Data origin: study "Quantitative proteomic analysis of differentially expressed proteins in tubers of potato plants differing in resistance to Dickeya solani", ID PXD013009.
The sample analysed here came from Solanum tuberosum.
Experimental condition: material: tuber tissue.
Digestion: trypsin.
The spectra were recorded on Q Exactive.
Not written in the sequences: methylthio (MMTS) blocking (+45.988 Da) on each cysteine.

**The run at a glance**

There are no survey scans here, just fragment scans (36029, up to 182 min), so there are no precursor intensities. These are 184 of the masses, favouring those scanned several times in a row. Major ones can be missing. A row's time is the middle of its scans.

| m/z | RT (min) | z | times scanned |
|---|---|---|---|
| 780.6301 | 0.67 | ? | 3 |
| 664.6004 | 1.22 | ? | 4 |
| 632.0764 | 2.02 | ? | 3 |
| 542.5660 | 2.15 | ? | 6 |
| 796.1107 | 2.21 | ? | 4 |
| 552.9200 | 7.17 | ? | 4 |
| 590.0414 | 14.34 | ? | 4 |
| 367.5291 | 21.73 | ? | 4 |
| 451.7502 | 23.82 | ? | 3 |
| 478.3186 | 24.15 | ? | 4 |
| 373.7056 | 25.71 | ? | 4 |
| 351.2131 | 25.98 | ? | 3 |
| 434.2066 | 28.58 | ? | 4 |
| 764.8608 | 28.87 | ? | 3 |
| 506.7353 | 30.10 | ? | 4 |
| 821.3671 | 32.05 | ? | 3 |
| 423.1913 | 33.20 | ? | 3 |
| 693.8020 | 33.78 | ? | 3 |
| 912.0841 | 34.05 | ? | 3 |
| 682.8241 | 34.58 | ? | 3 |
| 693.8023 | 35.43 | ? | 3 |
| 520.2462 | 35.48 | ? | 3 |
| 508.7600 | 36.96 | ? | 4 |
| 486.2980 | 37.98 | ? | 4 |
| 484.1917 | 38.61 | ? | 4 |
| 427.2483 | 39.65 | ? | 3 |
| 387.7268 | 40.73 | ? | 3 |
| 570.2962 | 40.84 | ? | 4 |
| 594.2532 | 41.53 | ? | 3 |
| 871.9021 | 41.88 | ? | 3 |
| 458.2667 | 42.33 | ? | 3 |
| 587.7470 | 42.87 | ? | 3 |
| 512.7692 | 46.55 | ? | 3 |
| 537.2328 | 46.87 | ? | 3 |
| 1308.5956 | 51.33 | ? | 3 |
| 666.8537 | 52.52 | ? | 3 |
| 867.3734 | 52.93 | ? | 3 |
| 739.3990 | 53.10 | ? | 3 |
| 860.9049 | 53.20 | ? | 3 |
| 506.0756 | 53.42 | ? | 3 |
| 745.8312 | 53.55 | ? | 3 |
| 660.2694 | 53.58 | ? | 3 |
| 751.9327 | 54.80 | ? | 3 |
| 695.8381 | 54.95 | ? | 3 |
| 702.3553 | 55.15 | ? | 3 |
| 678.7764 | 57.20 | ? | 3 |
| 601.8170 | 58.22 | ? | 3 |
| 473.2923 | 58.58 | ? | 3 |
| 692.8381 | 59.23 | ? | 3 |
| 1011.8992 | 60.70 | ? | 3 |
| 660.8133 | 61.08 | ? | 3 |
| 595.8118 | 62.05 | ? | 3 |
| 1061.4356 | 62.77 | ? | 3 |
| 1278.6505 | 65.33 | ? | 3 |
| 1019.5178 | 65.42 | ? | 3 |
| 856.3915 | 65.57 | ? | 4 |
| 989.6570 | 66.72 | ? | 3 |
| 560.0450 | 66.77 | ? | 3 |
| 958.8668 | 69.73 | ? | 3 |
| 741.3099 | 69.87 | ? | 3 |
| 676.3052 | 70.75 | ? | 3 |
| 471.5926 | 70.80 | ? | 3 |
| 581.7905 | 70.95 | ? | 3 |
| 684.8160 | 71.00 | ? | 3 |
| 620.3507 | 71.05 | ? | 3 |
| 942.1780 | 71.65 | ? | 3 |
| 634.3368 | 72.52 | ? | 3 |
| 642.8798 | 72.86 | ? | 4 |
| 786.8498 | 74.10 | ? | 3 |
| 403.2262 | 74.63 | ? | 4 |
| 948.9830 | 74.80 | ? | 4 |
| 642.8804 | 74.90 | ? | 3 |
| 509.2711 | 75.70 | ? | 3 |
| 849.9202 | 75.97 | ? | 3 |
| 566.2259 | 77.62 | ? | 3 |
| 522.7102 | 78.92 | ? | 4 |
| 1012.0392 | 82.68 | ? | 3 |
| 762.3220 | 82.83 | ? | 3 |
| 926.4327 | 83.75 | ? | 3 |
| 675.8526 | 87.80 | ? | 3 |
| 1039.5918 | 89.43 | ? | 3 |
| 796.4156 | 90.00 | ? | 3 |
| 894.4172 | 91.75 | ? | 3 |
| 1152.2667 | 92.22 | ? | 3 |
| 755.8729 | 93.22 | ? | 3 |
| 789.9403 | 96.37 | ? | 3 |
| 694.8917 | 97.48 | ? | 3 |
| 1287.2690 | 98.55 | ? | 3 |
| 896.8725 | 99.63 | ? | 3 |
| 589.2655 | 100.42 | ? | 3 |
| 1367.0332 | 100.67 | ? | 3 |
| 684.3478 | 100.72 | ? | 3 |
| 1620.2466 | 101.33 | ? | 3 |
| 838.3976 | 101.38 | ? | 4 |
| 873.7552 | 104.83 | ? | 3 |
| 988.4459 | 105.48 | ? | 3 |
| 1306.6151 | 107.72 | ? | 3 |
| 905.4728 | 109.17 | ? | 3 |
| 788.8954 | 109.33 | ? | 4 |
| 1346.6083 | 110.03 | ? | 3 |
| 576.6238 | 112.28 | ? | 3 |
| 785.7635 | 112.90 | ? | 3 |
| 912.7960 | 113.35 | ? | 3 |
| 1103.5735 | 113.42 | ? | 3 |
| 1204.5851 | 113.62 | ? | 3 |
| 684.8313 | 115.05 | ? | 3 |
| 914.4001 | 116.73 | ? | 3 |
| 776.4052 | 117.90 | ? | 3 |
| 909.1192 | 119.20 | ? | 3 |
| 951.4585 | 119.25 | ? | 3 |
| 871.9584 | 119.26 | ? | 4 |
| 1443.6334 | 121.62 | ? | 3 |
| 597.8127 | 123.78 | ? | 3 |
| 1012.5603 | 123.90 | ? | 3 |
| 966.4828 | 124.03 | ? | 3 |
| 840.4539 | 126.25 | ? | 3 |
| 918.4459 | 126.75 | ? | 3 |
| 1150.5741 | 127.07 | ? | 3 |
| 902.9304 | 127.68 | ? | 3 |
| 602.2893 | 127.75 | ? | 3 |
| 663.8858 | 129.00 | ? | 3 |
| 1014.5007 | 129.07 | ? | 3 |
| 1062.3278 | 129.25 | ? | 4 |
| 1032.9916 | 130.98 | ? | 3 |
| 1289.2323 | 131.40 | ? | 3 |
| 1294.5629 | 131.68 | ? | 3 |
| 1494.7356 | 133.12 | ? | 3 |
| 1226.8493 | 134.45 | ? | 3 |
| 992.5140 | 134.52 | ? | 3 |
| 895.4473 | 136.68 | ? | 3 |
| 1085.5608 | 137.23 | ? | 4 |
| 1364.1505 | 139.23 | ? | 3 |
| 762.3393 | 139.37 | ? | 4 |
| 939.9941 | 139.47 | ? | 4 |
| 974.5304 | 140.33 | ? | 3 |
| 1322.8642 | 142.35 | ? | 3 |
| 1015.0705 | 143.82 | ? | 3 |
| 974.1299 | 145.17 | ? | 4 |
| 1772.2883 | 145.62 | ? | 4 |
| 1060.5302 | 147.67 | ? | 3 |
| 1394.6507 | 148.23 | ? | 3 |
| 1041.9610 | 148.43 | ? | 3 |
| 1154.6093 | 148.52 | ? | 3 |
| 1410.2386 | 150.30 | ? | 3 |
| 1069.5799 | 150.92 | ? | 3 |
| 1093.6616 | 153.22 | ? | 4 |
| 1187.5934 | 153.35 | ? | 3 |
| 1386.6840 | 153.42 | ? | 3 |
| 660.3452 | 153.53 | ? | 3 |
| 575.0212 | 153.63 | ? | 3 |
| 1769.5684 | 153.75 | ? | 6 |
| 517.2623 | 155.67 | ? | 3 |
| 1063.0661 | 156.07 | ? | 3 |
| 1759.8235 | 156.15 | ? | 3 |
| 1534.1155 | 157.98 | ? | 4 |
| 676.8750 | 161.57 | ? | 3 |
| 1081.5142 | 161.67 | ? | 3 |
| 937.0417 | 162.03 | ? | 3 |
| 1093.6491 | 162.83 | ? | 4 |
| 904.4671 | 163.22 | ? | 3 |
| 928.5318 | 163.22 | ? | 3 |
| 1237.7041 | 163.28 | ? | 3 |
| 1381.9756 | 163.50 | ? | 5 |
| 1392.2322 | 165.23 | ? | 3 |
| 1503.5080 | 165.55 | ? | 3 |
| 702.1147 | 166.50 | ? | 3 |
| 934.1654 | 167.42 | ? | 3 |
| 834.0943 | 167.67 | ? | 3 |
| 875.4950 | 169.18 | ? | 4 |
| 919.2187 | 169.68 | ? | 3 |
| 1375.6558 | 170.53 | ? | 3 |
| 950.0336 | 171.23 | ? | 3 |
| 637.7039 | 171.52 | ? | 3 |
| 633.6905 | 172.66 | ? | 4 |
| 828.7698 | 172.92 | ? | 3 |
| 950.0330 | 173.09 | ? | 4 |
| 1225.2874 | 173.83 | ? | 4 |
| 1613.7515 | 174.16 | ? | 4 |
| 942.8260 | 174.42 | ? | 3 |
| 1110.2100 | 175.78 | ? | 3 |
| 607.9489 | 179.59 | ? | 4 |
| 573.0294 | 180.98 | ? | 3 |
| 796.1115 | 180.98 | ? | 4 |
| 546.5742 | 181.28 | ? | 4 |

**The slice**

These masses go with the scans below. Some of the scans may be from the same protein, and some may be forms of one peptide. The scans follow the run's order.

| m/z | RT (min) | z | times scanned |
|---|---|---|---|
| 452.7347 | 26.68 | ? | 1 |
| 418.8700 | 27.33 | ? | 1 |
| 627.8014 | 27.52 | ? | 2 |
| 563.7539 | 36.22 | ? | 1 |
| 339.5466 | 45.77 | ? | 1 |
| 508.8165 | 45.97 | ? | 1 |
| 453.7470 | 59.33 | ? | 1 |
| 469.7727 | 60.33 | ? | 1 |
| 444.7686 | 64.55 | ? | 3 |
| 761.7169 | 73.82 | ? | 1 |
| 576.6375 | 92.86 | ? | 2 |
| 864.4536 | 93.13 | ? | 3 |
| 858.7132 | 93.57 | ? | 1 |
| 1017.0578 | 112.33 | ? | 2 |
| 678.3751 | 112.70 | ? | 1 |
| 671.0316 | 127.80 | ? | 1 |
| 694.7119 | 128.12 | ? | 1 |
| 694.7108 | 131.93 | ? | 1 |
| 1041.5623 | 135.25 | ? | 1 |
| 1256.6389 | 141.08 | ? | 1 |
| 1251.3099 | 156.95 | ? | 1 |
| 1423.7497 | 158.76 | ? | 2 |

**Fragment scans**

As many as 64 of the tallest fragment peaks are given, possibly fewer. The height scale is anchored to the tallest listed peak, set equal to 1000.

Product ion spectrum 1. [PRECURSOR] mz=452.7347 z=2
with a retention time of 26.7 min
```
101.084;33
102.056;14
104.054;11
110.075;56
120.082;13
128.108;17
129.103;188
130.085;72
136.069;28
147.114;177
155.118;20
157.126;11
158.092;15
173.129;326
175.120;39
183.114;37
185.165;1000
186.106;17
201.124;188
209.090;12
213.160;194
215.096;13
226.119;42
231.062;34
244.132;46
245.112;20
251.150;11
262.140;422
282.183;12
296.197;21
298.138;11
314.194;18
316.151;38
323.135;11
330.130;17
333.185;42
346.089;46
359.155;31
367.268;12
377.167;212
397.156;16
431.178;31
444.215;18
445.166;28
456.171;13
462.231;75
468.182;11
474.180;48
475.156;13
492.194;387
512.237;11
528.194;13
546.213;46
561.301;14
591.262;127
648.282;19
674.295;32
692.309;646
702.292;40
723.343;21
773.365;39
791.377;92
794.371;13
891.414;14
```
Best match: LVTVDDDK [confident]
Source protein: Cysteine protease inhibitor 1 (P20347)
Matched peaks: 185.165 is a2, 692.309 is y6, 262.140 is y2, 492.194 is y4, 173.129 is internal-VT-CO, 377.167 is y3, 213.160 is b2, 129.103 is y1-H2O, 201.124 is internal-VT, 147.114 is y1, 591.262 is y5, 791.377 is y7, 130.085 is y1-NH3, 474.180 is y4-H2O, 346.089 is internal-DDD, 244.132 is y2-H2O, 773.365 is y7-H2O, 316.151 is internal-TVD, 183.114 is internal-VT-H2O, 231.062 is internal-DD, 674.295 is y6-H2O, 431.178 is internal-TVDD, 359.155 is y3-H2O, 296.197 is b3-H2O, 245.112 is y2-NH3, 330.130 is internal-VDD, 298.138 is internal-TVD-H2O
Likely also present: NVIHGSDAVESAR [z=3] - 175.120 is y1, 462.231 is y4, 561.301 is y5, 723.343 is b7, 891.414 is y9

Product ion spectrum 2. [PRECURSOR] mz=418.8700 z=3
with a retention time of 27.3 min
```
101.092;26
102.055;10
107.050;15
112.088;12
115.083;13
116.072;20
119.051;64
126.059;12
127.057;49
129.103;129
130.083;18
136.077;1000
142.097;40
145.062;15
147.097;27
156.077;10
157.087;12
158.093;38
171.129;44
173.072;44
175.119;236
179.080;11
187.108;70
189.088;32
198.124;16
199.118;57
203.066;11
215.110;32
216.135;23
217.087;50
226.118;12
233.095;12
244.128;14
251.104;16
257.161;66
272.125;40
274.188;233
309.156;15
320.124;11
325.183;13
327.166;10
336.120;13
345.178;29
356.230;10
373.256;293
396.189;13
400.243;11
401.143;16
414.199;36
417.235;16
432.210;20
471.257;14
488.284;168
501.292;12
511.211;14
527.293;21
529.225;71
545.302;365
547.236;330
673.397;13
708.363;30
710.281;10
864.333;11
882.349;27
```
Best match: KSESDYGDVVR [confident]
Source protein: Cysteine protease inhibitor 10 (O24383)
Matched peaks: 136.077 is Y immonium, 545.302 is y5, 547.236 is b5, 373.256 is y3, 175.119 is y1, 274.188 is y2, 488.284 is y4, 529.225 is b5-H2O, 257.161 is y2-NH3, 272.125 is internal-GDV, 158.093 is y1-NH3, 414.199 is b4-H2O, 708.363 is y6, 345.178 is b3, 882.349 is b8, 216.135 is b2, 527.293 is y5-H2O, 432.210 is b4, 198.124 is b2-H2O, 471.257 is y4-NH3, 336.120 is internal-DYG, 112.088 is R-NH3 immonium, 864.333 is b8-H2O, 203.066 is internal-SD, 327.166 is b3-H2O, 356.230 is y3-NH3, 102.055 is E immonium

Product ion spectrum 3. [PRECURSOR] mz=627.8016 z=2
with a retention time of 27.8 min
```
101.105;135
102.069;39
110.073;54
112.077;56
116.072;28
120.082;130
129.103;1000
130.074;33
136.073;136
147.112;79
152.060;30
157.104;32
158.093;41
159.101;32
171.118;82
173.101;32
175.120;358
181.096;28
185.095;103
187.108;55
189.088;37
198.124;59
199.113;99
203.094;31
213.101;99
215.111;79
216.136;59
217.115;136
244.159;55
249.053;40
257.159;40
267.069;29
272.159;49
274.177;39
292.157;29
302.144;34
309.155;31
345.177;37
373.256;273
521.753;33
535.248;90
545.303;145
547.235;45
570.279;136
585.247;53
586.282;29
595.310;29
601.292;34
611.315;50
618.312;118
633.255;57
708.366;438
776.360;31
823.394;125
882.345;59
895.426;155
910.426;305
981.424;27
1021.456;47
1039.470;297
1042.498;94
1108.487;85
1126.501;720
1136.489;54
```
The same neutral mass as scan 2, at another charge and at about the same time. The peaks in common include that scan's b2, b3, b5, b8, y1, y3, y5 and y6.
Best match: KSESDYGDVVR [confident]
Source protein: Cysteine protease inhibitor 10 (O24383)
Matched peaks: 1126.501 is y10, 708.366 is y6, 175.120 is y1, 910.426 is y8, 1039.470 is y9, 373.256 is y3, 545.303 is y5, 136.073 is Y immonium, 823.394 is y7, 1108.487 is y10-H2O, 198.124 is b2-H2O, 882.345 is b8, 216.136 is b2, 1021.456 is y9-H2O, 547.235 is b5, 158.093 is y1-NH3, 257.159 is y2-NH3, 345.177 is b3, 981.424 is b9

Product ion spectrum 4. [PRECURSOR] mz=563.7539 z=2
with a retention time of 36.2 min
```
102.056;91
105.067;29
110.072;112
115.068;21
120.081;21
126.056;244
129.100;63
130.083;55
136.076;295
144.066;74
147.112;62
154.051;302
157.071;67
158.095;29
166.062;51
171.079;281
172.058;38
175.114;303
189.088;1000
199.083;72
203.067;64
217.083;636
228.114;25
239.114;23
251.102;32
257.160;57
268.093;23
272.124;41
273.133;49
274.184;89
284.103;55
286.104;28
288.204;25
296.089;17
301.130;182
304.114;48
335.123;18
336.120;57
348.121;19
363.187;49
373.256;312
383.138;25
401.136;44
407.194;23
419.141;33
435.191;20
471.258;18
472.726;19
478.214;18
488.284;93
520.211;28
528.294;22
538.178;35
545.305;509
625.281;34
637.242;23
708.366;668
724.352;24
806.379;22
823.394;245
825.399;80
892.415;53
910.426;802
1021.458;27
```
Compared with scan 2, the neutral mass is about 128.09 Da lighter. The peaks in common include that scan's y2, y3, y4, y5 and y6. Shifted by that mass: scan 2's b3 to 217.083 (b2 here), b4 to 304.114 (b3 here), b5 to 419.141 (b4 here).
Best match: SESDYGDVVR [confident]
Source protein: Cysteine protease inhibitor 10 (O24383)
Matched peaks: 189.088 is a2, 910.426 is y8, 708.366 is y6, 217.083 is b2, 545.305 is y5, 373.256 is y3, 136.076 is Y immonium, 823.394 is y7, 488.284 is y4, 102.056 is E immonium, 274.184 is y2, 203.067 is internal-SD, 336.120 is internal-DYG, 257.160 is y2-NH3, 892.415 is y8-H2O, 304.114 is b3, 272.124 is internal-GDV, 419.141 is b4, 158.095 is y1-NH3, 286.104 is b3-H2O, 1021.458 is y9-H2O, 471.258 is y4-NH3
Likely also present: YHTVFDSEK [z=2] - 147.112 is y1, 301.130 is b2, 363.187 is y3, 478.214 is y4, 625.281 is y5, 724.352 is y6, 825.399 is y7

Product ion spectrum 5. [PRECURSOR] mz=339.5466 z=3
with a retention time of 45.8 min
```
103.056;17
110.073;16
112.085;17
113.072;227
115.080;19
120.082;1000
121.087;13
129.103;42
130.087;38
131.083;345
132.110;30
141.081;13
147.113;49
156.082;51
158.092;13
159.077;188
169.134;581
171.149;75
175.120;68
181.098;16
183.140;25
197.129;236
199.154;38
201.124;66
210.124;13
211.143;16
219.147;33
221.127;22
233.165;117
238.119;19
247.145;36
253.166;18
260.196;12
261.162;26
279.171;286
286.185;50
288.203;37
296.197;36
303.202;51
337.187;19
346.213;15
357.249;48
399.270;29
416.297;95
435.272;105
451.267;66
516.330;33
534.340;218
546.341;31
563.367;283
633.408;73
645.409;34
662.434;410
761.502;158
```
Best match: GTPVVFIRK [confident]
Source protein: Cysteine protease inhibitor 10 (O24383)
Matched peaks: 120.082 is F immonium, 169.134 is internal-PV-CO, 662.434 is y5, 131.083 is a2, 563.367 is y4, 197.129 is internal-PV, 159.077 is b2, 761.502 is y6, 233.165 is internal-FI-CO, 416.297 is y3, 286.185 is y2-NH3, 147.113 is y1, 129.103 is y1-H2O, 130.087 is y1-NH3, 296.197 is internal-PVV, 247.145 is internal-VF, 645.409 is y5-NH3, 219.147 is internal-VF-CO, 516.330 is internal-VFIR, 546.341 is y4-NH3, 399.270 is y3-NH3, 261.162 is internal-FI, 337.187 is b4-H2O, 238.119 is b3-H2O, 346.213 is internal-VVF

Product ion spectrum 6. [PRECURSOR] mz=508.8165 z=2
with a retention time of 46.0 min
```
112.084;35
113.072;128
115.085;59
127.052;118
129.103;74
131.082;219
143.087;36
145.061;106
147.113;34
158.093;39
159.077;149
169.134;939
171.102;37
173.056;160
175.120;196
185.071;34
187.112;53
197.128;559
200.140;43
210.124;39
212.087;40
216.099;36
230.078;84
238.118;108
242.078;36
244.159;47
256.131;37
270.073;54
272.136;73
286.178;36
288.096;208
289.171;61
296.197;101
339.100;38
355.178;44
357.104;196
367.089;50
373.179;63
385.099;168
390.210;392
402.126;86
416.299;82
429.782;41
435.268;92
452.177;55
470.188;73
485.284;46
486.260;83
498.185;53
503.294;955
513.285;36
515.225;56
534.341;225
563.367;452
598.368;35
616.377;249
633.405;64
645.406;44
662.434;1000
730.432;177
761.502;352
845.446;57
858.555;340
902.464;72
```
The same neutral mass as scan 5, in a different charge state and at about the same time. The peaks in common include scan 5's b2, y1, y3, y4, y5 and y6.
Best match: GTPVVFIRK [confident]
Source protein: Cysteine protease inhibitor 10 (O24383)
Matched peaks: 662.434 is y5, 563.367 is y4, 761.502 is y6, 858.555 is y7, 131.082 is a2, 159.077 is b2, 238.118 is b3-H2O, 296.197 is internal-PVV, 416.299 is y3, 129.103 is y1-H2O, 645.406 is y5-NH3, 429.782 is y7²⁺, 256.131 is b3, 147.113 is y1

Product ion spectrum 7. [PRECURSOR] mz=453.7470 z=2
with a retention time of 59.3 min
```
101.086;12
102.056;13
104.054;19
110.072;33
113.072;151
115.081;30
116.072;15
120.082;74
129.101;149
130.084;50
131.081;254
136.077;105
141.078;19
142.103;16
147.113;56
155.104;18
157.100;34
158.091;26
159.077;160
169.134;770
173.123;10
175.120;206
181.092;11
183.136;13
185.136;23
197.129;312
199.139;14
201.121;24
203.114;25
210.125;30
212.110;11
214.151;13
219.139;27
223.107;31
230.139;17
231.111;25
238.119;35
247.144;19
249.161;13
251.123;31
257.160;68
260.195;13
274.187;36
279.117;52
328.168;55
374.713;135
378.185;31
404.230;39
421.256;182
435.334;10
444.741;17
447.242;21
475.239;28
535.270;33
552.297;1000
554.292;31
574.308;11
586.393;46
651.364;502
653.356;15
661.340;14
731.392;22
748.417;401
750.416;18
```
Best match: GTPVMFVR [confident]
Source protein: a variant or close relative of Cysteine protease inhibitor 10 (O24383)
Matched peaks: 552.297 is y4, 169.134 is internal-PV-CO, 651.364 is y5, 748.417 is y6, 197.129 is internal-PV, 131.081 is a2, 175.120 is y1, 421.256 is y3, 159.077 is b2, 374.713 is y6²⁺, 120.082 is F immonium, 257.160 is y2-NH3, 328.168 is internal-PVM, 279.117 is internal-MF, 404.230 is y3-NH3, 274.187 is y2, 238.119 is b3-H2O, 535.270 is y4-NH3, 251.123 is internal-MF-CO, 378.185 is internal-VMF, 475.239 is internal-PVMF, 158.091 is y1-NH3, 731.392 is y6-NH3, 247.144 is internal-FV, 104.054 is M immonium, 444.741 is prec-H2O²⁺, 574.308 is internal-PVMFV

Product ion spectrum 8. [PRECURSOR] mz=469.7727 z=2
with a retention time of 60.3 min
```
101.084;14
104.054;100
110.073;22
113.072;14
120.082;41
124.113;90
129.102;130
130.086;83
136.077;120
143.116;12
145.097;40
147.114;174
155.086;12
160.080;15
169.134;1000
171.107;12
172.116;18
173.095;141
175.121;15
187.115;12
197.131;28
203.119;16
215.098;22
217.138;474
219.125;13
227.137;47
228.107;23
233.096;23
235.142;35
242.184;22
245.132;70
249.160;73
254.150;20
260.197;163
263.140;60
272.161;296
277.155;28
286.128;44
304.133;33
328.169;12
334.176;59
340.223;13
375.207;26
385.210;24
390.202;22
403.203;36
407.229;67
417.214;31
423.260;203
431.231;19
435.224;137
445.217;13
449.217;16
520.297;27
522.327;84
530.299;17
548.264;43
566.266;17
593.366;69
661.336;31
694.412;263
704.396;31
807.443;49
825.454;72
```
Best match: LMTAVYIK [confident]
Source protein: Cysteine protease inhibitor 10 (O24383)
Matched peaks: 217.138 is a2, 272.161 is internal-TAV, 694.412 is y6, 423.260 is y3, 147.114 is y1, 260.197 is y2, 435.224 is internal-TAVY, 129.102 is y1-H2O, 136.077 is Y immonium, 104.054 is M immonium, 522.327 is y4, 130.086 is y1-NH3, 249.160 is internal-YI-CO, 825.454 is y7, 245.132 is b2, 593.366 is y5, 263.140 is internal-VY, 334.176 is internal-AVY, 807.443 is y7-H2O, 403.203 is internal-MTAV, 304.133 is internal-MTA, 417.214 is b4, 661.336 is b6-H2O, 277.155 is internal-YI, 233.096 is internal-MT, 254.150 is internal-TAV-H2O, 328.169 is b3-H2O

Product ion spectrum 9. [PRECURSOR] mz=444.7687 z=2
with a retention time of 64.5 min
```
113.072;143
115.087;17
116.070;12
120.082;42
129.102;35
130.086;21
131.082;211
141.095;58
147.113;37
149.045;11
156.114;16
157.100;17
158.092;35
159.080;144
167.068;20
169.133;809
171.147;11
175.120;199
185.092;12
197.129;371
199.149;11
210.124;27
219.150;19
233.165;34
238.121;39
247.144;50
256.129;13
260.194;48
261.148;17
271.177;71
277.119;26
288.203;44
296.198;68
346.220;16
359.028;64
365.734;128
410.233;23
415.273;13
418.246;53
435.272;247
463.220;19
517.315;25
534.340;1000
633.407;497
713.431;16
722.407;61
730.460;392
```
Compared with scan 5, the neutral mass is about 128.10 Da lighter. Moved by the same mass: scan 5's y3 to 288.203 (y2 here), y4 to 435.272 (y3 here), y5 to 534.340 (y4 here), y6 to 633.407 (y5 here).
Best match: GTPVVFIR [confident]
Source protein: Cysteine protease inhibitor 10 (O24383)
Matched peaks: 534.340 is y4, 169.133 is internal-PV-CO, 633.407 is y5, 730.460 is y6, 197.129 is internal-PV, 435.272 is y3, 131.082 is a2, 175.120 is y1, 365.734 is y6²⁺, 271.177 is y2-NH3, 296.198 is internal-PVV, 418.246 is y3-NH3, 247.144 is internal-VF, 288.203 is y2, 120.082 is F immonium, 238.121 is b3-H2O, 158.092 is y1-NH3, 517.315 is y4-NH3, 219.150 is internal-VF-CO, 713.431 is y6-NH3, 256.129 is b3

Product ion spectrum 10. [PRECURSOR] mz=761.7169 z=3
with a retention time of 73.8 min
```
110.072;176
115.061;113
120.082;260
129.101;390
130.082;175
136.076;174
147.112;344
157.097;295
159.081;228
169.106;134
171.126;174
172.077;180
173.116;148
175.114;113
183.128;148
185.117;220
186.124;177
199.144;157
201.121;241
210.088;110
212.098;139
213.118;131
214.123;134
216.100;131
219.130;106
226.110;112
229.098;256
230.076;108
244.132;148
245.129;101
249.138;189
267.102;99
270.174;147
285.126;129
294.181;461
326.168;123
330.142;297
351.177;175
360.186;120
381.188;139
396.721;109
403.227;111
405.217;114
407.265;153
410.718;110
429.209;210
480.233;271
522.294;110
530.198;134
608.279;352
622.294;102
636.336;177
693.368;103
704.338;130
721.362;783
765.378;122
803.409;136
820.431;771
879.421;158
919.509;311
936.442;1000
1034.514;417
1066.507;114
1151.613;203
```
Best match: VNHEQLVVTGGNVGNENDIFK [confident]
Source protein: a variant or close relative of Cysteine protease inhibitor 10 (O24383)
Matched peaks: 936.442 is y8, 721.362 is b6, 820.431 is b7, 294.181 is y2, 129.101 is y1-H2O, 608.279 is b5, 147.112 is y1, 330.142 is internal-TGGN, 157.097 is internal-VG, 120.082 is F immonium, 186.124 is a2, 636.336 is y5, 110.072 is H immonium, 351.177 is b3, 879.421 is y7, 199.144 is internal-VV, 407.265 is y3, 803.409 is b7-NH3, 704.338 is b6-NH3, 765.378 is y6, 410.718 is b7²⁺, 522.294 is y4, 230.076 is internal-ND, 693.368 is a6

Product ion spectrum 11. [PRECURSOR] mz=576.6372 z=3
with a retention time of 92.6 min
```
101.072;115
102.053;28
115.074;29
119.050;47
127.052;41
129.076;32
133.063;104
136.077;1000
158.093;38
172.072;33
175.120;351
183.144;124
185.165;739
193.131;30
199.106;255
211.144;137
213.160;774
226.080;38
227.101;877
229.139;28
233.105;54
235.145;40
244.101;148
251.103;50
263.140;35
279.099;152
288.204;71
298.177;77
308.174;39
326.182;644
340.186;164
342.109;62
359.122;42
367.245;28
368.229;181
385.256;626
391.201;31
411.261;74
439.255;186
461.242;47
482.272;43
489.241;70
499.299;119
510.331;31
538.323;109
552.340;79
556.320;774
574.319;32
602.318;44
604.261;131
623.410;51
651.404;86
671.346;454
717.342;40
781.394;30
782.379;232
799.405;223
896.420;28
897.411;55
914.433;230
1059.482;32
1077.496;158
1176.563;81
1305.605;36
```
Best match: LVLPEVYDQDGNPLR [confident]
Source protein: Cysteine protease inhibitor 10 (O24383)
Matched peaks: 136.077 is Y immonium, 227.101 is internal-PE, 213.160 is b2, 556.320 is y5, 185.165 is a2, 385.256 is y3, 671.346 is y6, 175.120 is y1, 199.106 is internal-PE-CO, 782.379 is y7-NH3, 914.433 is y8, 799.405 is y7, 439.255 is internal-VLPE, 368.229 is y3-NH3, 340.186 is internal-LPE, 1077.496 is y9, 279.099 is internal-YD, 211.144 is internal-LP, 604.261 is internal-PEVYD, 499.299 is y4, 101.072 is Q immonium, 651.404 is b6, 1176.563 is y10, 552.340 is b5, 288.204 is y2, 897.411 is y8-NH3, 623.410 is a6, 251.103 is internal-YD-CO, 482.272 is y4-NH3, 359.122 is internal-DQD, 235.145 is internal-VY-CO, 158.093 is y1-NH3, 1305.605 is y11, 263.140 is internal-VY, 172.072 is internal-GN, 1059.482 is y9-H2O, 391.201 is y7-H2O²⁺, 193.131 is y3²⁺, 781.394 is y7-H2O, 367.245 is y3-H2O, 896.420 is y8-H2O

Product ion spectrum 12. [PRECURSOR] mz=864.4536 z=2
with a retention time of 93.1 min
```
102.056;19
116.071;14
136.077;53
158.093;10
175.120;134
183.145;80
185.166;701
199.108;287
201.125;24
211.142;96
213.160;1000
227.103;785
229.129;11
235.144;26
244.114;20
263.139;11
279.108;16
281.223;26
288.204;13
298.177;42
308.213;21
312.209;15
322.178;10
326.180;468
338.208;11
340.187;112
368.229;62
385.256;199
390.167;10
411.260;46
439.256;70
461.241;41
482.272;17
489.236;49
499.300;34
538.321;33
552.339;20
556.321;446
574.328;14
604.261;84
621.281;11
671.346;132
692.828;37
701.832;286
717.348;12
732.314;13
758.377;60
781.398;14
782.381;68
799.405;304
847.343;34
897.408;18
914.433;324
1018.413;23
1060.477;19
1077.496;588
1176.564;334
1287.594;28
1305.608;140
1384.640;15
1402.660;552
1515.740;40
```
Same neutral mass as scan 11, in a different charge state. The peaks in common include scan 11's y4, y5, y6, y7, y8, y9, y10 and y11.
Best match: LVLPEVYDQDGNPLR [confident]
Source protein: Cysteine protease inhibitor 10 (O24383)
Matched peaks: 213.160 is b2, 227.103 is internal-PE, 185.166 is a2, 1077.496 is y9, 1402.660 is y12, 556.321 is y5, 1176.564 is y10, 914.433 is y8, 799.405 is y7, 199.108 is internal-PE-CO, 701.832 is y12²⁺, 385.256 is y3, 1305.608 is y11, 175.120 is y1, 671.346 is y6, 340.187 is internal-LPE, 211.142 is internal-LP, 604.261 is internal-PEVYD, 439.256 is internal-VLPE, 782.381 is y7-NH3, 368.229 is y3-NH3, 758.377 is y13²⁺, 136.077 is Y immonium, 489.236 is internal-PEVY, 1515.740 is y13, 692.828 is y12-H2O²⁺, 499.300 is y4, 1287.594 is y11-H2O, 235.144 is internal-VY-CO, 552.339 is b5, 1060.477 is y9-NH3, 102.056 is E immonium, 897.408 is y8-NH3, 482.272 is y4-NH3, 1384.640 is y12-H2O, 781.398 is y7-H2O, 288.204 is y2, 263.139 is internal-VY, 158.093 is y1-NH3, 322.178 is internal-LPE-H2O

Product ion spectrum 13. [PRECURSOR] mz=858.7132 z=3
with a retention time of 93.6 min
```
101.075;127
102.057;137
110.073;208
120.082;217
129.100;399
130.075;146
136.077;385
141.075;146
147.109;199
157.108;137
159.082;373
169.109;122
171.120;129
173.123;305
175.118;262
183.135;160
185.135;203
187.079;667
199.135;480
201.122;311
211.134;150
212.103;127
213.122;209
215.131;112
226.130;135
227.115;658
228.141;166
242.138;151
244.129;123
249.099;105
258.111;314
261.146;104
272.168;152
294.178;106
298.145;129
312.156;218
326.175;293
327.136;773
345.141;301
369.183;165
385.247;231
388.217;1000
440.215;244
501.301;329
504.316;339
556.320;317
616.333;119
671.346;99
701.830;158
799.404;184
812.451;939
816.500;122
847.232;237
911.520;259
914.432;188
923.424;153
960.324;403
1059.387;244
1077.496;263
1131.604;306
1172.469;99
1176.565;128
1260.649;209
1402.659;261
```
Compared with scan 12, the neutral mass is about 846.23 Da heavier. Recurring here: scan 12's y5, y6, y7, y8, y9, y10, y12 and y12²⁺. Shifted by that mass: scan 12's b2 to 1059.387 (b9 here).
Best match: TCHDDDNLVLPEVYDQDGNPLR [confident]
Source protein: Cysteine protease inhibitor 10 (O24383)
Matched peaks: 960.324 is b8, 136.077 is Y immonium, 556.320 is y5, 1077.496 is y9, 175.118 is y1, 1402.659 is y12, 1059.387 is b9, 847.232 is b7, 110.073 is H immonium, 914.432 is y8, 799.404 is y7, 701.830 is y12²⁺, 157.108 is y1-H2O, 1176.565 is y10, 671.346 is y6, 1172.469 is b10

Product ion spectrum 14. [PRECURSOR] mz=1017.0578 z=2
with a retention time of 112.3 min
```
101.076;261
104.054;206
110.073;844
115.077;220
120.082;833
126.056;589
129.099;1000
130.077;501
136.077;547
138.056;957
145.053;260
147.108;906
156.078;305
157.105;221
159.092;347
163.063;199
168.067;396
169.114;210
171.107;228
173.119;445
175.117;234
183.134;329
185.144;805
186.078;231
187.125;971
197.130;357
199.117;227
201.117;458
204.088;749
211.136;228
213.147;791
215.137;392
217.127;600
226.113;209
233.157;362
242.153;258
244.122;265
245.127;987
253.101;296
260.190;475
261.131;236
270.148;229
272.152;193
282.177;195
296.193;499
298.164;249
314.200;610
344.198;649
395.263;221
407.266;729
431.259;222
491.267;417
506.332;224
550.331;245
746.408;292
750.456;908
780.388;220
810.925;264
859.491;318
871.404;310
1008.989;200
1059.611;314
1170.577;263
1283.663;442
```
Best match: LVTVHDDKDFIPFVFIK [tentative]; alternatively LVTVDDHKDFIPFVFIK [tentative]
Source protein: a variant or close relative of Cysteine protease inhibitor 10 (O24383), if the peptide is right
Matched peaks for the leading candidate: 750.456 is y6, 110.073 is H immonium, 120.082 is F immonium, 407.266 is y3, 344.198 is internal-PFV, 296.193 is b3-H2O, 1283.663 is b11, 491.267 is internal-PFVF, 810.925 is y13²⁺, 1170.577 is b10, 550.331 is b5, 506.332 is y4, 395.263 is b4-H2O, 780.388 is b7

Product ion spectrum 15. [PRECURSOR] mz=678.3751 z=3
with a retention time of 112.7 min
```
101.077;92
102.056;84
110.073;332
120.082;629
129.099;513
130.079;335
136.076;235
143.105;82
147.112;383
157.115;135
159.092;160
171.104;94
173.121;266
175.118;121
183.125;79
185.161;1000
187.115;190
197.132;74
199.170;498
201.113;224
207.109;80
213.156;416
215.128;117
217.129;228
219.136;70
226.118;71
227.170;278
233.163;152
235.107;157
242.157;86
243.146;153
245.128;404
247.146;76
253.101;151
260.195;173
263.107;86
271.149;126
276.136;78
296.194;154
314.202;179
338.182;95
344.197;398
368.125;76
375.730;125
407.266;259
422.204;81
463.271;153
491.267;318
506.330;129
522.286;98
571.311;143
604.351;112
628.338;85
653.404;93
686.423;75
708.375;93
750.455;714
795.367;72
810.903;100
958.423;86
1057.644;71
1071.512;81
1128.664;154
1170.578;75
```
Best match: LVTVDDHKDFIPFVFIK [tentative]; alternatively LVTVHDDKDFIPFVFIK [tentative]
Matched peaks for the leading candidate: 750.455 is y6, 120.082 is F immonium, 213.156 is b2, 344.197 is internal-PFV, 147.112 is y1, 110.073 is H immonium, 491.267 is internal-PFVF, 407.266 is y3, 314.202 is b3, 260.195 is y2, 296.194 is b3-H2O, 506.330 is y4, 375.730 is y6²⁺, 604.351 is internal-PFVFI, 653.404 is y5, 1170.578 is b10

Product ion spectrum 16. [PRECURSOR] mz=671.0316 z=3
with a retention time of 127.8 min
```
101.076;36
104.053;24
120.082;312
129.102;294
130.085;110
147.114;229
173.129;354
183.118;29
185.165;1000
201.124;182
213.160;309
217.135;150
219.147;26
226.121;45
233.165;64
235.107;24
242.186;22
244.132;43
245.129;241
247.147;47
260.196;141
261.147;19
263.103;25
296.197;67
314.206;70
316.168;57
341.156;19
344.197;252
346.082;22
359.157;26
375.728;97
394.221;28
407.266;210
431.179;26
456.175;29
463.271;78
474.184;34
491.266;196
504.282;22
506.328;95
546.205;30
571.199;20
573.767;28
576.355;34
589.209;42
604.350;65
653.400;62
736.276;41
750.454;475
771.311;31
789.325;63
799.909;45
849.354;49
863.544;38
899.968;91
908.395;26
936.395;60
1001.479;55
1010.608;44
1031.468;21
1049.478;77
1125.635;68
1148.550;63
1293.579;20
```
Best match: LVTVDDDKDFIPFVFIK [tentative]; alternatively LVTVDDDKDFLPFVFIK [tentative]
Source protein: Cysteine protease inhibitor 1 (P20347)
Matched peaks for the leading candidate: 185.165 is a2, 750.454 is y6, 173.129 is internal-VT-CO, 120.082 is F immonium, 213.160 is b2, 129.102 is y1-H2O, 344.197 is internal-PFV, 245.129 is internal-PF, 147.114 is y1, 407.266 is y3, 491.266 is internal-PFVF, 201.124 is internal-VT, 217.135 is internal-PF-CO, 260.196 is y2, 130.085 is y1-NH3, 375.728 is y6²⁺, 506.328 is y4, 899.968 is y15²⁺, 314.206 is b3, 1125.635 is y9, 296.197 is b3-H2O, 604.350 is internal-PFVFI, 1148.550 is b10, 653.400 is y5, 1001.479 is b9, 799.909 is y13²⁺, 1010.608 is y8, 244.132 is internal-DK, 863.544 is y7, 474.184 is internal-DDDK, 431.179 is internal-TVDD, 359.157 is internal-DDK, 263.103 is internal-DF, 235.107 is internal-DF-CO, 504.282 is internal-KDFI, 242.186 is y2-H2O

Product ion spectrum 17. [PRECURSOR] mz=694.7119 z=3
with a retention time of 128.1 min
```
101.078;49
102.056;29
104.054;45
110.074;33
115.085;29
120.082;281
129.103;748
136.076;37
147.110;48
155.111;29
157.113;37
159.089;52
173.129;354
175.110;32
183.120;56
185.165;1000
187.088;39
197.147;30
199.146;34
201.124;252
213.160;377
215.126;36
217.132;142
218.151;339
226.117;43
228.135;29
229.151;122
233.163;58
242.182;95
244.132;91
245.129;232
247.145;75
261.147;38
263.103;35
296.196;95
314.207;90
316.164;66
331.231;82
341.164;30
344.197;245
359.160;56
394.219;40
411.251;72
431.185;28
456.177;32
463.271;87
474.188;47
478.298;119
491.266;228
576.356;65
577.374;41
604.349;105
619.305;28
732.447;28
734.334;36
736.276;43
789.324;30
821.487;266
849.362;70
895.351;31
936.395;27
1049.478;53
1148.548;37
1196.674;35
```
Best match: LVTVDDDKDFIPFVFIKA [tentative]; alternatively LVTVDDDKDFLPFVFIKA [tentative]
Source protein: Cysteine protease inhibitor 1 (P20347)
Matched peaks for the leading candidate: 185.165 is a2, 213.160 is b2, 218.151 is y2, 120.082 is F immonium, 821.487 is y7, 201.124 is y2-NH3, 344.197 is internal-PFV, 245.129 is internal-PF, 491.266 is internal-PFVF, 217.132 is internal-PF-CO, 478.298 is y4, 604.349 is internal-PFVFI, 296.196 is b3-H2O, 244.132 is internal-DK, 314.207 is b3, 331.231 is y3, 247.145 is internal-FV, 411.251 is y7²⁺, 577.374 is y5, 1148.548 is b10, 1196.674 is y10, 263.103 is internal-DF, 732.447 is internal-PFVFIK

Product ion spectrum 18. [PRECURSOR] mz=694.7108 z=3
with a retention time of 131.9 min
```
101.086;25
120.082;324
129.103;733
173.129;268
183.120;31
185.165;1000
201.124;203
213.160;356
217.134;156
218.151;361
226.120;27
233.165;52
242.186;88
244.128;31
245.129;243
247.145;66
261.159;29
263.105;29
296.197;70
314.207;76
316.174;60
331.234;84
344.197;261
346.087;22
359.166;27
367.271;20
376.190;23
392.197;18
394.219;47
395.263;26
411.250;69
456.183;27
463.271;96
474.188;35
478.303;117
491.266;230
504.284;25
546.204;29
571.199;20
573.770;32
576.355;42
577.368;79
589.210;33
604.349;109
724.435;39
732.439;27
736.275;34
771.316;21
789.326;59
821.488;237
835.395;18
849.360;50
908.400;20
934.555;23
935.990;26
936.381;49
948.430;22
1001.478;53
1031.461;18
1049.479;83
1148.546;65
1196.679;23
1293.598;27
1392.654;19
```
Best match: LVTVDDDKDFIPFVFIKA [tentative]; alternatively LVTVDDDKDFLPFVFIKA [tentative]
Source protein: Cysteine protease inhibitor 1 (P20347)
Matched peaks for the leading candidate: 185.165 is a2, 218.151 is y2, 213.160 is b2, 120.082 is F immonium, 344.197 is internal-PFV, 245.129 is internal-PF, 821.488 is y7, 491.266 is internal-PFVF, 201.124 is y2-NH3, 217.134 is internal-PF-CO, 478.303 is y4, 604.349 is internal-PFVFI, 242.186 is internal-IK, 331.234 is y3, 577.368 is y5, 314.207 is b3, 296.197 is b3-H2O, 411.250 is y7²⁺, 247.145 is internal-FV, 1148.546 is b10, 1001.478 is b9, 233.165 is internal-FI-CO, 724.435 is y6, 244.128 is internal-DK, 263.105 is internal-DF, 261.159 is internal-FI, 395.263 is b4-H2O, 504.284 is internal-KDFI, 1196.679 is y10, 346.087 is internal-DDD

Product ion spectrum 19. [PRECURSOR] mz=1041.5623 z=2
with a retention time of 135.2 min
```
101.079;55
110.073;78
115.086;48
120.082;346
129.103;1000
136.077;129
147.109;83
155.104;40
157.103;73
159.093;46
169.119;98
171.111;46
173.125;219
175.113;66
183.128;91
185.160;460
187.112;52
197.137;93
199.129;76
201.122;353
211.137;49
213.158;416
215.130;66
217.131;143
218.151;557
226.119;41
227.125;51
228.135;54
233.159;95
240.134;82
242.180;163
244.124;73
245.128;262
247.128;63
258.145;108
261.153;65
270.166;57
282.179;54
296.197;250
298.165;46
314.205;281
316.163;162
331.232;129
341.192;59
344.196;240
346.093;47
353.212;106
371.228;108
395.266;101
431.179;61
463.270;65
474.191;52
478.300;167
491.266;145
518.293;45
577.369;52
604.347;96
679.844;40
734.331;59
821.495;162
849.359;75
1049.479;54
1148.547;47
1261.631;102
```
Best match: LVTVDDDKDFIPFVFIKA [tentative]; alternatively LVTVDDDKDFLPFVFIKA [tentative]
Source protein: Cysteine protease inhibitor 1 (P20347)
Matched peaks for the leading candidate: 218.151 is y2, 213.158 is b2, 201.122 is y2-NH3, 120.082 is F immonium, 314.205 is b3, 296.197 is b3-H2O, 344.196 is internal-PFV, 478.300 is y4, 821.495 is y7, 491.266 is internal-PFVF, 331.232 is y3, 1261.631 is b11, 395.266 is b4-H2O, 604.347 is internal-PFVFI, 431.179 is internal-TVDD, 577.369 is y5, 1148.547 is b10, 679.844 is b12²⁺

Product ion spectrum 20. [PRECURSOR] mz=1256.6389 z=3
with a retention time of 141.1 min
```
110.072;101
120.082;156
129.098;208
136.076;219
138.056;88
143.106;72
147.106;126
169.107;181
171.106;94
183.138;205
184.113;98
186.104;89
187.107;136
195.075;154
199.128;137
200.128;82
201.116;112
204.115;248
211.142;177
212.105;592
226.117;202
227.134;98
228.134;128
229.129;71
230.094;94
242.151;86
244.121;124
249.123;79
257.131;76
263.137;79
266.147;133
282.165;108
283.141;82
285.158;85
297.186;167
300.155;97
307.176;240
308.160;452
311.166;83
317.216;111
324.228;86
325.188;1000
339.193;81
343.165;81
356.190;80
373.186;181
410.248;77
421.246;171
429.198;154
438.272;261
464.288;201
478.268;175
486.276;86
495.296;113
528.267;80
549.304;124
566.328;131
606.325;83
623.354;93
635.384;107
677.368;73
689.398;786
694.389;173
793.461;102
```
Best match: NPLLGAGAVYLDNIGNLQCPNAVLQHM(ox)SIPQFLGK [fairly confident]
Source protein: Cysteine protease inhibitor 10 (O24383)
Matched peaks: 325.188 is b3, 689.398 is y6, 212.105 is b2, 308.160 is b3-NH3, 438.272 is b4, 307.176 is b3-H2O, 136.076 is Y immonium, 226.117 is internal-PQ, 464.288 is y4, 373.186 is internal-PQF, 478.268 is b5-NH3, 694.389 is b8, 421.246 is b4-NH3, 120.082 is F immonium, 195.075 is b2-NH3, 187.107 is y2-NH3, 566.328 is b6, 228.134 is internal-NI, 549.304 is b6-NH3, 495.296 is b5, 317.216 is y3, 793.461 is b9, 110.072 is H immonium, 623.354 is b7, 242.151 is internal-LQ, 324.228 is internal-PLL, 285.158 is internal-NIG, 606.325 is b7-NH3, 283.141 is internal-PNA, 263.137 is internal-VY, 677.368 is b8-NH3

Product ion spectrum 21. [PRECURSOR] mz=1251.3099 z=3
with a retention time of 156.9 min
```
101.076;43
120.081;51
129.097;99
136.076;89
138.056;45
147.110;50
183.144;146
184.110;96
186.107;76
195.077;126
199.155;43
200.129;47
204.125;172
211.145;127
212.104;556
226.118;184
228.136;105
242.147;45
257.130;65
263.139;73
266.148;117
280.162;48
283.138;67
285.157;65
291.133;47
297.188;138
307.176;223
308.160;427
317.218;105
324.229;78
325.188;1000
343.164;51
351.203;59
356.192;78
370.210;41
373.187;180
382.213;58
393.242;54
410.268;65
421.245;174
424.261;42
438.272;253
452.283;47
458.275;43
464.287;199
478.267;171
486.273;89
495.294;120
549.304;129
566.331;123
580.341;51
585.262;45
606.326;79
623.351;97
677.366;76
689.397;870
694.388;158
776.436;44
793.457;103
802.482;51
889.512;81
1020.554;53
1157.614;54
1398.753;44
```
Compared with scan 20, the neutral mass is about 15.99 Da lighter. The peaks in common include that scan's b5, b6, b7, b8, b9, y3, y4 and y6.
Best match: NPLLGAGAVYLDNIGNLQCPNAVLQHMSIPQFLGK [confident]
Source protein: Cysteine protease inhibitor 10 (O24383)
Matched peaks: 325.188 is b3, 689.397 is y6, 212.104 is b2, 308.160 is b3-NH3, 438.272 is b4, 307.176 is b3-H2O, 464.287 is y4, 226.118 is internal-PQ, 373.187 is internal-PQF, 421.245 is b4-NH3, 478.267 is b5-NH3, 694.388 is b8, 297.188 is a3, 549.304 is b6-NH3, 211.145 is internal-PL, 195.077 is b2-NH3, 566.331 is b6, 495.294 is b5, 317.218 is y3, 228.136 is internal-NI, 793.457 is b9, 623.351 is b7, 184.110 is a2, 486.273 is internal-IPQF, 136.076 is Y immonium, 889.512 is y8, 606.326 is b7-NH3, 356.192 is internal-NLQ, 324.229 is internal-PLL, 677.366 is b8-NH3, 263.139 is internal-VY, 283.138 is internal-PNA, 285.157 is internal-NIG, 1157.614 is y10, 1020.554 is y9, 802.482 is y7, 120.081 is F immonium, 343.164 is internal-LDN, 147.110 is y1, 1398.753 is y12, 776.436 is b9-NH3

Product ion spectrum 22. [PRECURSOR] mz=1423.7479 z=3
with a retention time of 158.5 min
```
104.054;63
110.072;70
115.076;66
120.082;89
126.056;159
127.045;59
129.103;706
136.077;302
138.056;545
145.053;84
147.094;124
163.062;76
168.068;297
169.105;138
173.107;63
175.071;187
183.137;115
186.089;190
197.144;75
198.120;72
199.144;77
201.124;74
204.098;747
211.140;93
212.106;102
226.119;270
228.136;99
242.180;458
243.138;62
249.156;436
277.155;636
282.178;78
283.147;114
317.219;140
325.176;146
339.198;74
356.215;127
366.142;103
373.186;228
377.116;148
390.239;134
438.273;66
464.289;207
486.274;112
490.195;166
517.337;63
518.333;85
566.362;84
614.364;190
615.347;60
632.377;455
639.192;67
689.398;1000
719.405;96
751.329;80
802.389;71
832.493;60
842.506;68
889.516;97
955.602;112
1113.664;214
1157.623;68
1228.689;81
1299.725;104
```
Compared with scan 21, the neutral mass is about 517.31 Da heavier. Shared peaks include scan 21's y3, y4, y6, y8 and y10. Shifted by that mass: that scan's b3 to 842.506 (b7 here), b4 to 955.602 (b8 here).
Best match: YIIKNPLLGAGAVYLDNIGNLQCPNAVLQHMSIPQFLGK [fairly confident]
Source protein: Cysteine protease inhibitor 10 (O24383)
Matched peaks: 689.398 is y6, 129.103 is y1-H2O, 277.155 is b2, 632.377 is b5, 249.156 is a2, 136.077 is Y immonium, 373.186 is internal-PQF, 464.289 is y4, 614.364 is b5-H2O, 186.089 is internal-GAG, 317.219 is y3, 390.239 is b3, 356.215 is b6-H2O²⁺, 486.274 is internal-IPQF, 955.602 is b8, 228.136 is internal-GAV, 889.516 is y8, 120.082 is F immonium, 518.333 is b4, 110.072 is H immonium, 1157.623 is y10, 842.506 is b7, 438.273 is internal-NPLL, 104.054 is M immonium, 615.347 is b5-NH3

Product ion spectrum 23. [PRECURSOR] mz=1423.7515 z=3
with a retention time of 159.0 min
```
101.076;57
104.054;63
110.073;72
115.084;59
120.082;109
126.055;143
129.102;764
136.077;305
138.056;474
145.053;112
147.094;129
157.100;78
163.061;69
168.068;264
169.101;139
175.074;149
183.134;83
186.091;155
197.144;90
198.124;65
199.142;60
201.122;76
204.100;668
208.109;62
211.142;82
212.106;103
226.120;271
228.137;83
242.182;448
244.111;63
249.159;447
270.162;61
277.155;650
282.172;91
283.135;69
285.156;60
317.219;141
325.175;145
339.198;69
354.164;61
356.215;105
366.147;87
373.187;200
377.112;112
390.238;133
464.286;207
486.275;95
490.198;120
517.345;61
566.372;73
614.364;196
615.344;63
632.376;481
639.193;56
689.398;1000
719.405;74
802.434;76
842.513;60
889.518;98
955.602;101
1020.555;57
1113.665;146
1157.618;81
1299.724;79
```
The same precursor as scan 22. Shared peaks include scan 22's b5, b7, b8, y3, y4, y6, y8 and y10.
Best match: YIIKNPLLGAGAVYLDNIGNLQCPNAVLQHMSIPQFLGK [fairly confident]
Source protein: Cysteine protease inhibitor 10 (O24383)
Matched peaks: 689.398 is y6, 129.102 is y1-H2O, 277.155 is b2, 632.376 is b5, 249.159 is a2, 136.077 is Y immonium, 226.120 is internal-PQ, 464.286 is y4, 373.187 is internal-PQF, 614.364 is b5-H2O, 317.219 is y3, 390.238 is b3, 120.082 is F immonium, 356.215 is b6-H2O²⁺, 955.602 is b8, 889.518 is y8, 486.275 is internal-IPQF, 211.142 is internal-PL, 1157.618 is y10, 201.122 is internal-SI, 110.073 is H immonium, 198.124 is internal-PQ-CO, 615.344 is b5-NH3, 104.054 is M immonium, 285.156 is internal-NIG, 842.513 is b7, 1020.555 is y9

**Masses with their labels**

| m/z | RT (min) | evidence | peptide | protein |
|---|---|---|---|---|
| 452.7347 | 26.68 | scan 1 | LVTVDDDK | Cysteine protease inhibitor 1 (P20347) |
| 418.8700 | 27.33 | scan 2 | KSESDYGDVVR | Cysteine protease inhibitor 10 (O24383) |
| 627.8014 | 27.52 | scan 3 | KSESDYGDVVR | Cysteine protease inhibitor 10 (O24383) |
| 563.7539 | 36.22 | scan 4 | SESDYGDVVR | Cysteine protease inhibitor 10 (O24383) |
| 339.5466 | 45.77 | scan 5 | GTPVVFIRK | Cysteine protease inhibitor 10 (O24383) |
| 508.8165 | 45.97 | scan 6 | GTPVVFIRK | Cysteine protease inhibitor 10 (O24383) |
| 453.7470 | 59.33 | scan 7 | GTPVMFVR | a variant or close relative of Cysteine protease inhibitor 10 (O24383) |
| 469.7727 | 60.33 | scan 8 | LMTAVYIK | Cysteine protease inhibitor 10 (O24383) |
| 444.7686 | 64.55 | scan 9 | GTPVVFIR | Cysteine protease inhibitor 10 (O24383) |
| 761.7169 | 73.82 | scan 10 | VNHEQLVVTGGNVGNENDIFK | a variant or close relative of Cysteine protease inhibitor 10 (O24383) |
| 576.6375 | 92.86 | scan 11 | LVLPEVYDQDGNPLR | Cysteine protease inhibitor 10 (O24383) |
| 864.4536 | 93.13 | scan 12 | LVLPEVYDQDGNPLR | Cysteine protease inhibitor 10 (O24383) |
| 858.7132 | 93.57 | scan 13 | TCHDDDNLVLPEVYDQDGNPLR | Cysteine protease inhibitor 10 (O24383) |
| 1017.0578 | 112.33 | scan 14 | LVTVHDDKDFIPFVFIK (only a guess) | a variant or close relative of Cysteine protease inhibitor 10 (O24383), if the peptide is right |
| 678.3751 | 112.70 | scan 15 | LVTVDDHKDFIPFVFIK (only a guess) | - |
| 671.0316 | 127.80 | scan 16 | LVTVDDDKDFIPFVFIK (I or L uncertain) | Cysteine protease inhibitor 1 (P20347) |
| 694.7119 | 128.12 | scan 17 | LVTVDDDKDFIPFVFIKA (I or L uncertain) | Cysteine protease inhibitor 1 (P20347) |
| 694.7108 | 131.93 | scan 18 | LVTVDDDKDFIPFVFIKA (I or L uncertain) | Cysteine protease inhibitor 1 (P20347) |
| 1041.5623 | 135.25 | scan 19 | LVTVDDDKDFIPFVFIKA (I or L uncertain) | Cysteine protease inhibitor 1 (P20347) |
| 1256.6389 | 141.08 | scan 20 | NPLLGAGAVYLDNIGNLQCPNAVLQHM(ox)SIPQFLGK | Cysteine protease inhibitor 10 (O24383) |
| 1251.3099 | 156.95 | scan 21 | NPLLGAGAVYLDNIGNLQCPNAVLQHMSIPQFLGK | Cysteine protease inhibitor 10 (O24383) |
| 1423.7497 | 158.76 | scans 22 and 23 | YIIKNPLLGAGAVYLDNIGNLQCPNAVLQHMSIPQFLGK | Cysteine protease inhibitor 10 (O24383) |

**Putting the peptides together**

- Scans 1, 16, 17, 18 and 19: 3 peptides of Cysteine protease inhibitor 1 (P20347). These scans cover residues 205-222 of its 222 residues.
- Scans 2, 3, 4, 5, 6, 7, 8, 9, 10, 11, 12, 13, 20, 21, 22 and 23: 11 peptides of Cysteine protease inhibitor 10 (O24383) or of its close relatives. Scan 14 may belong here too.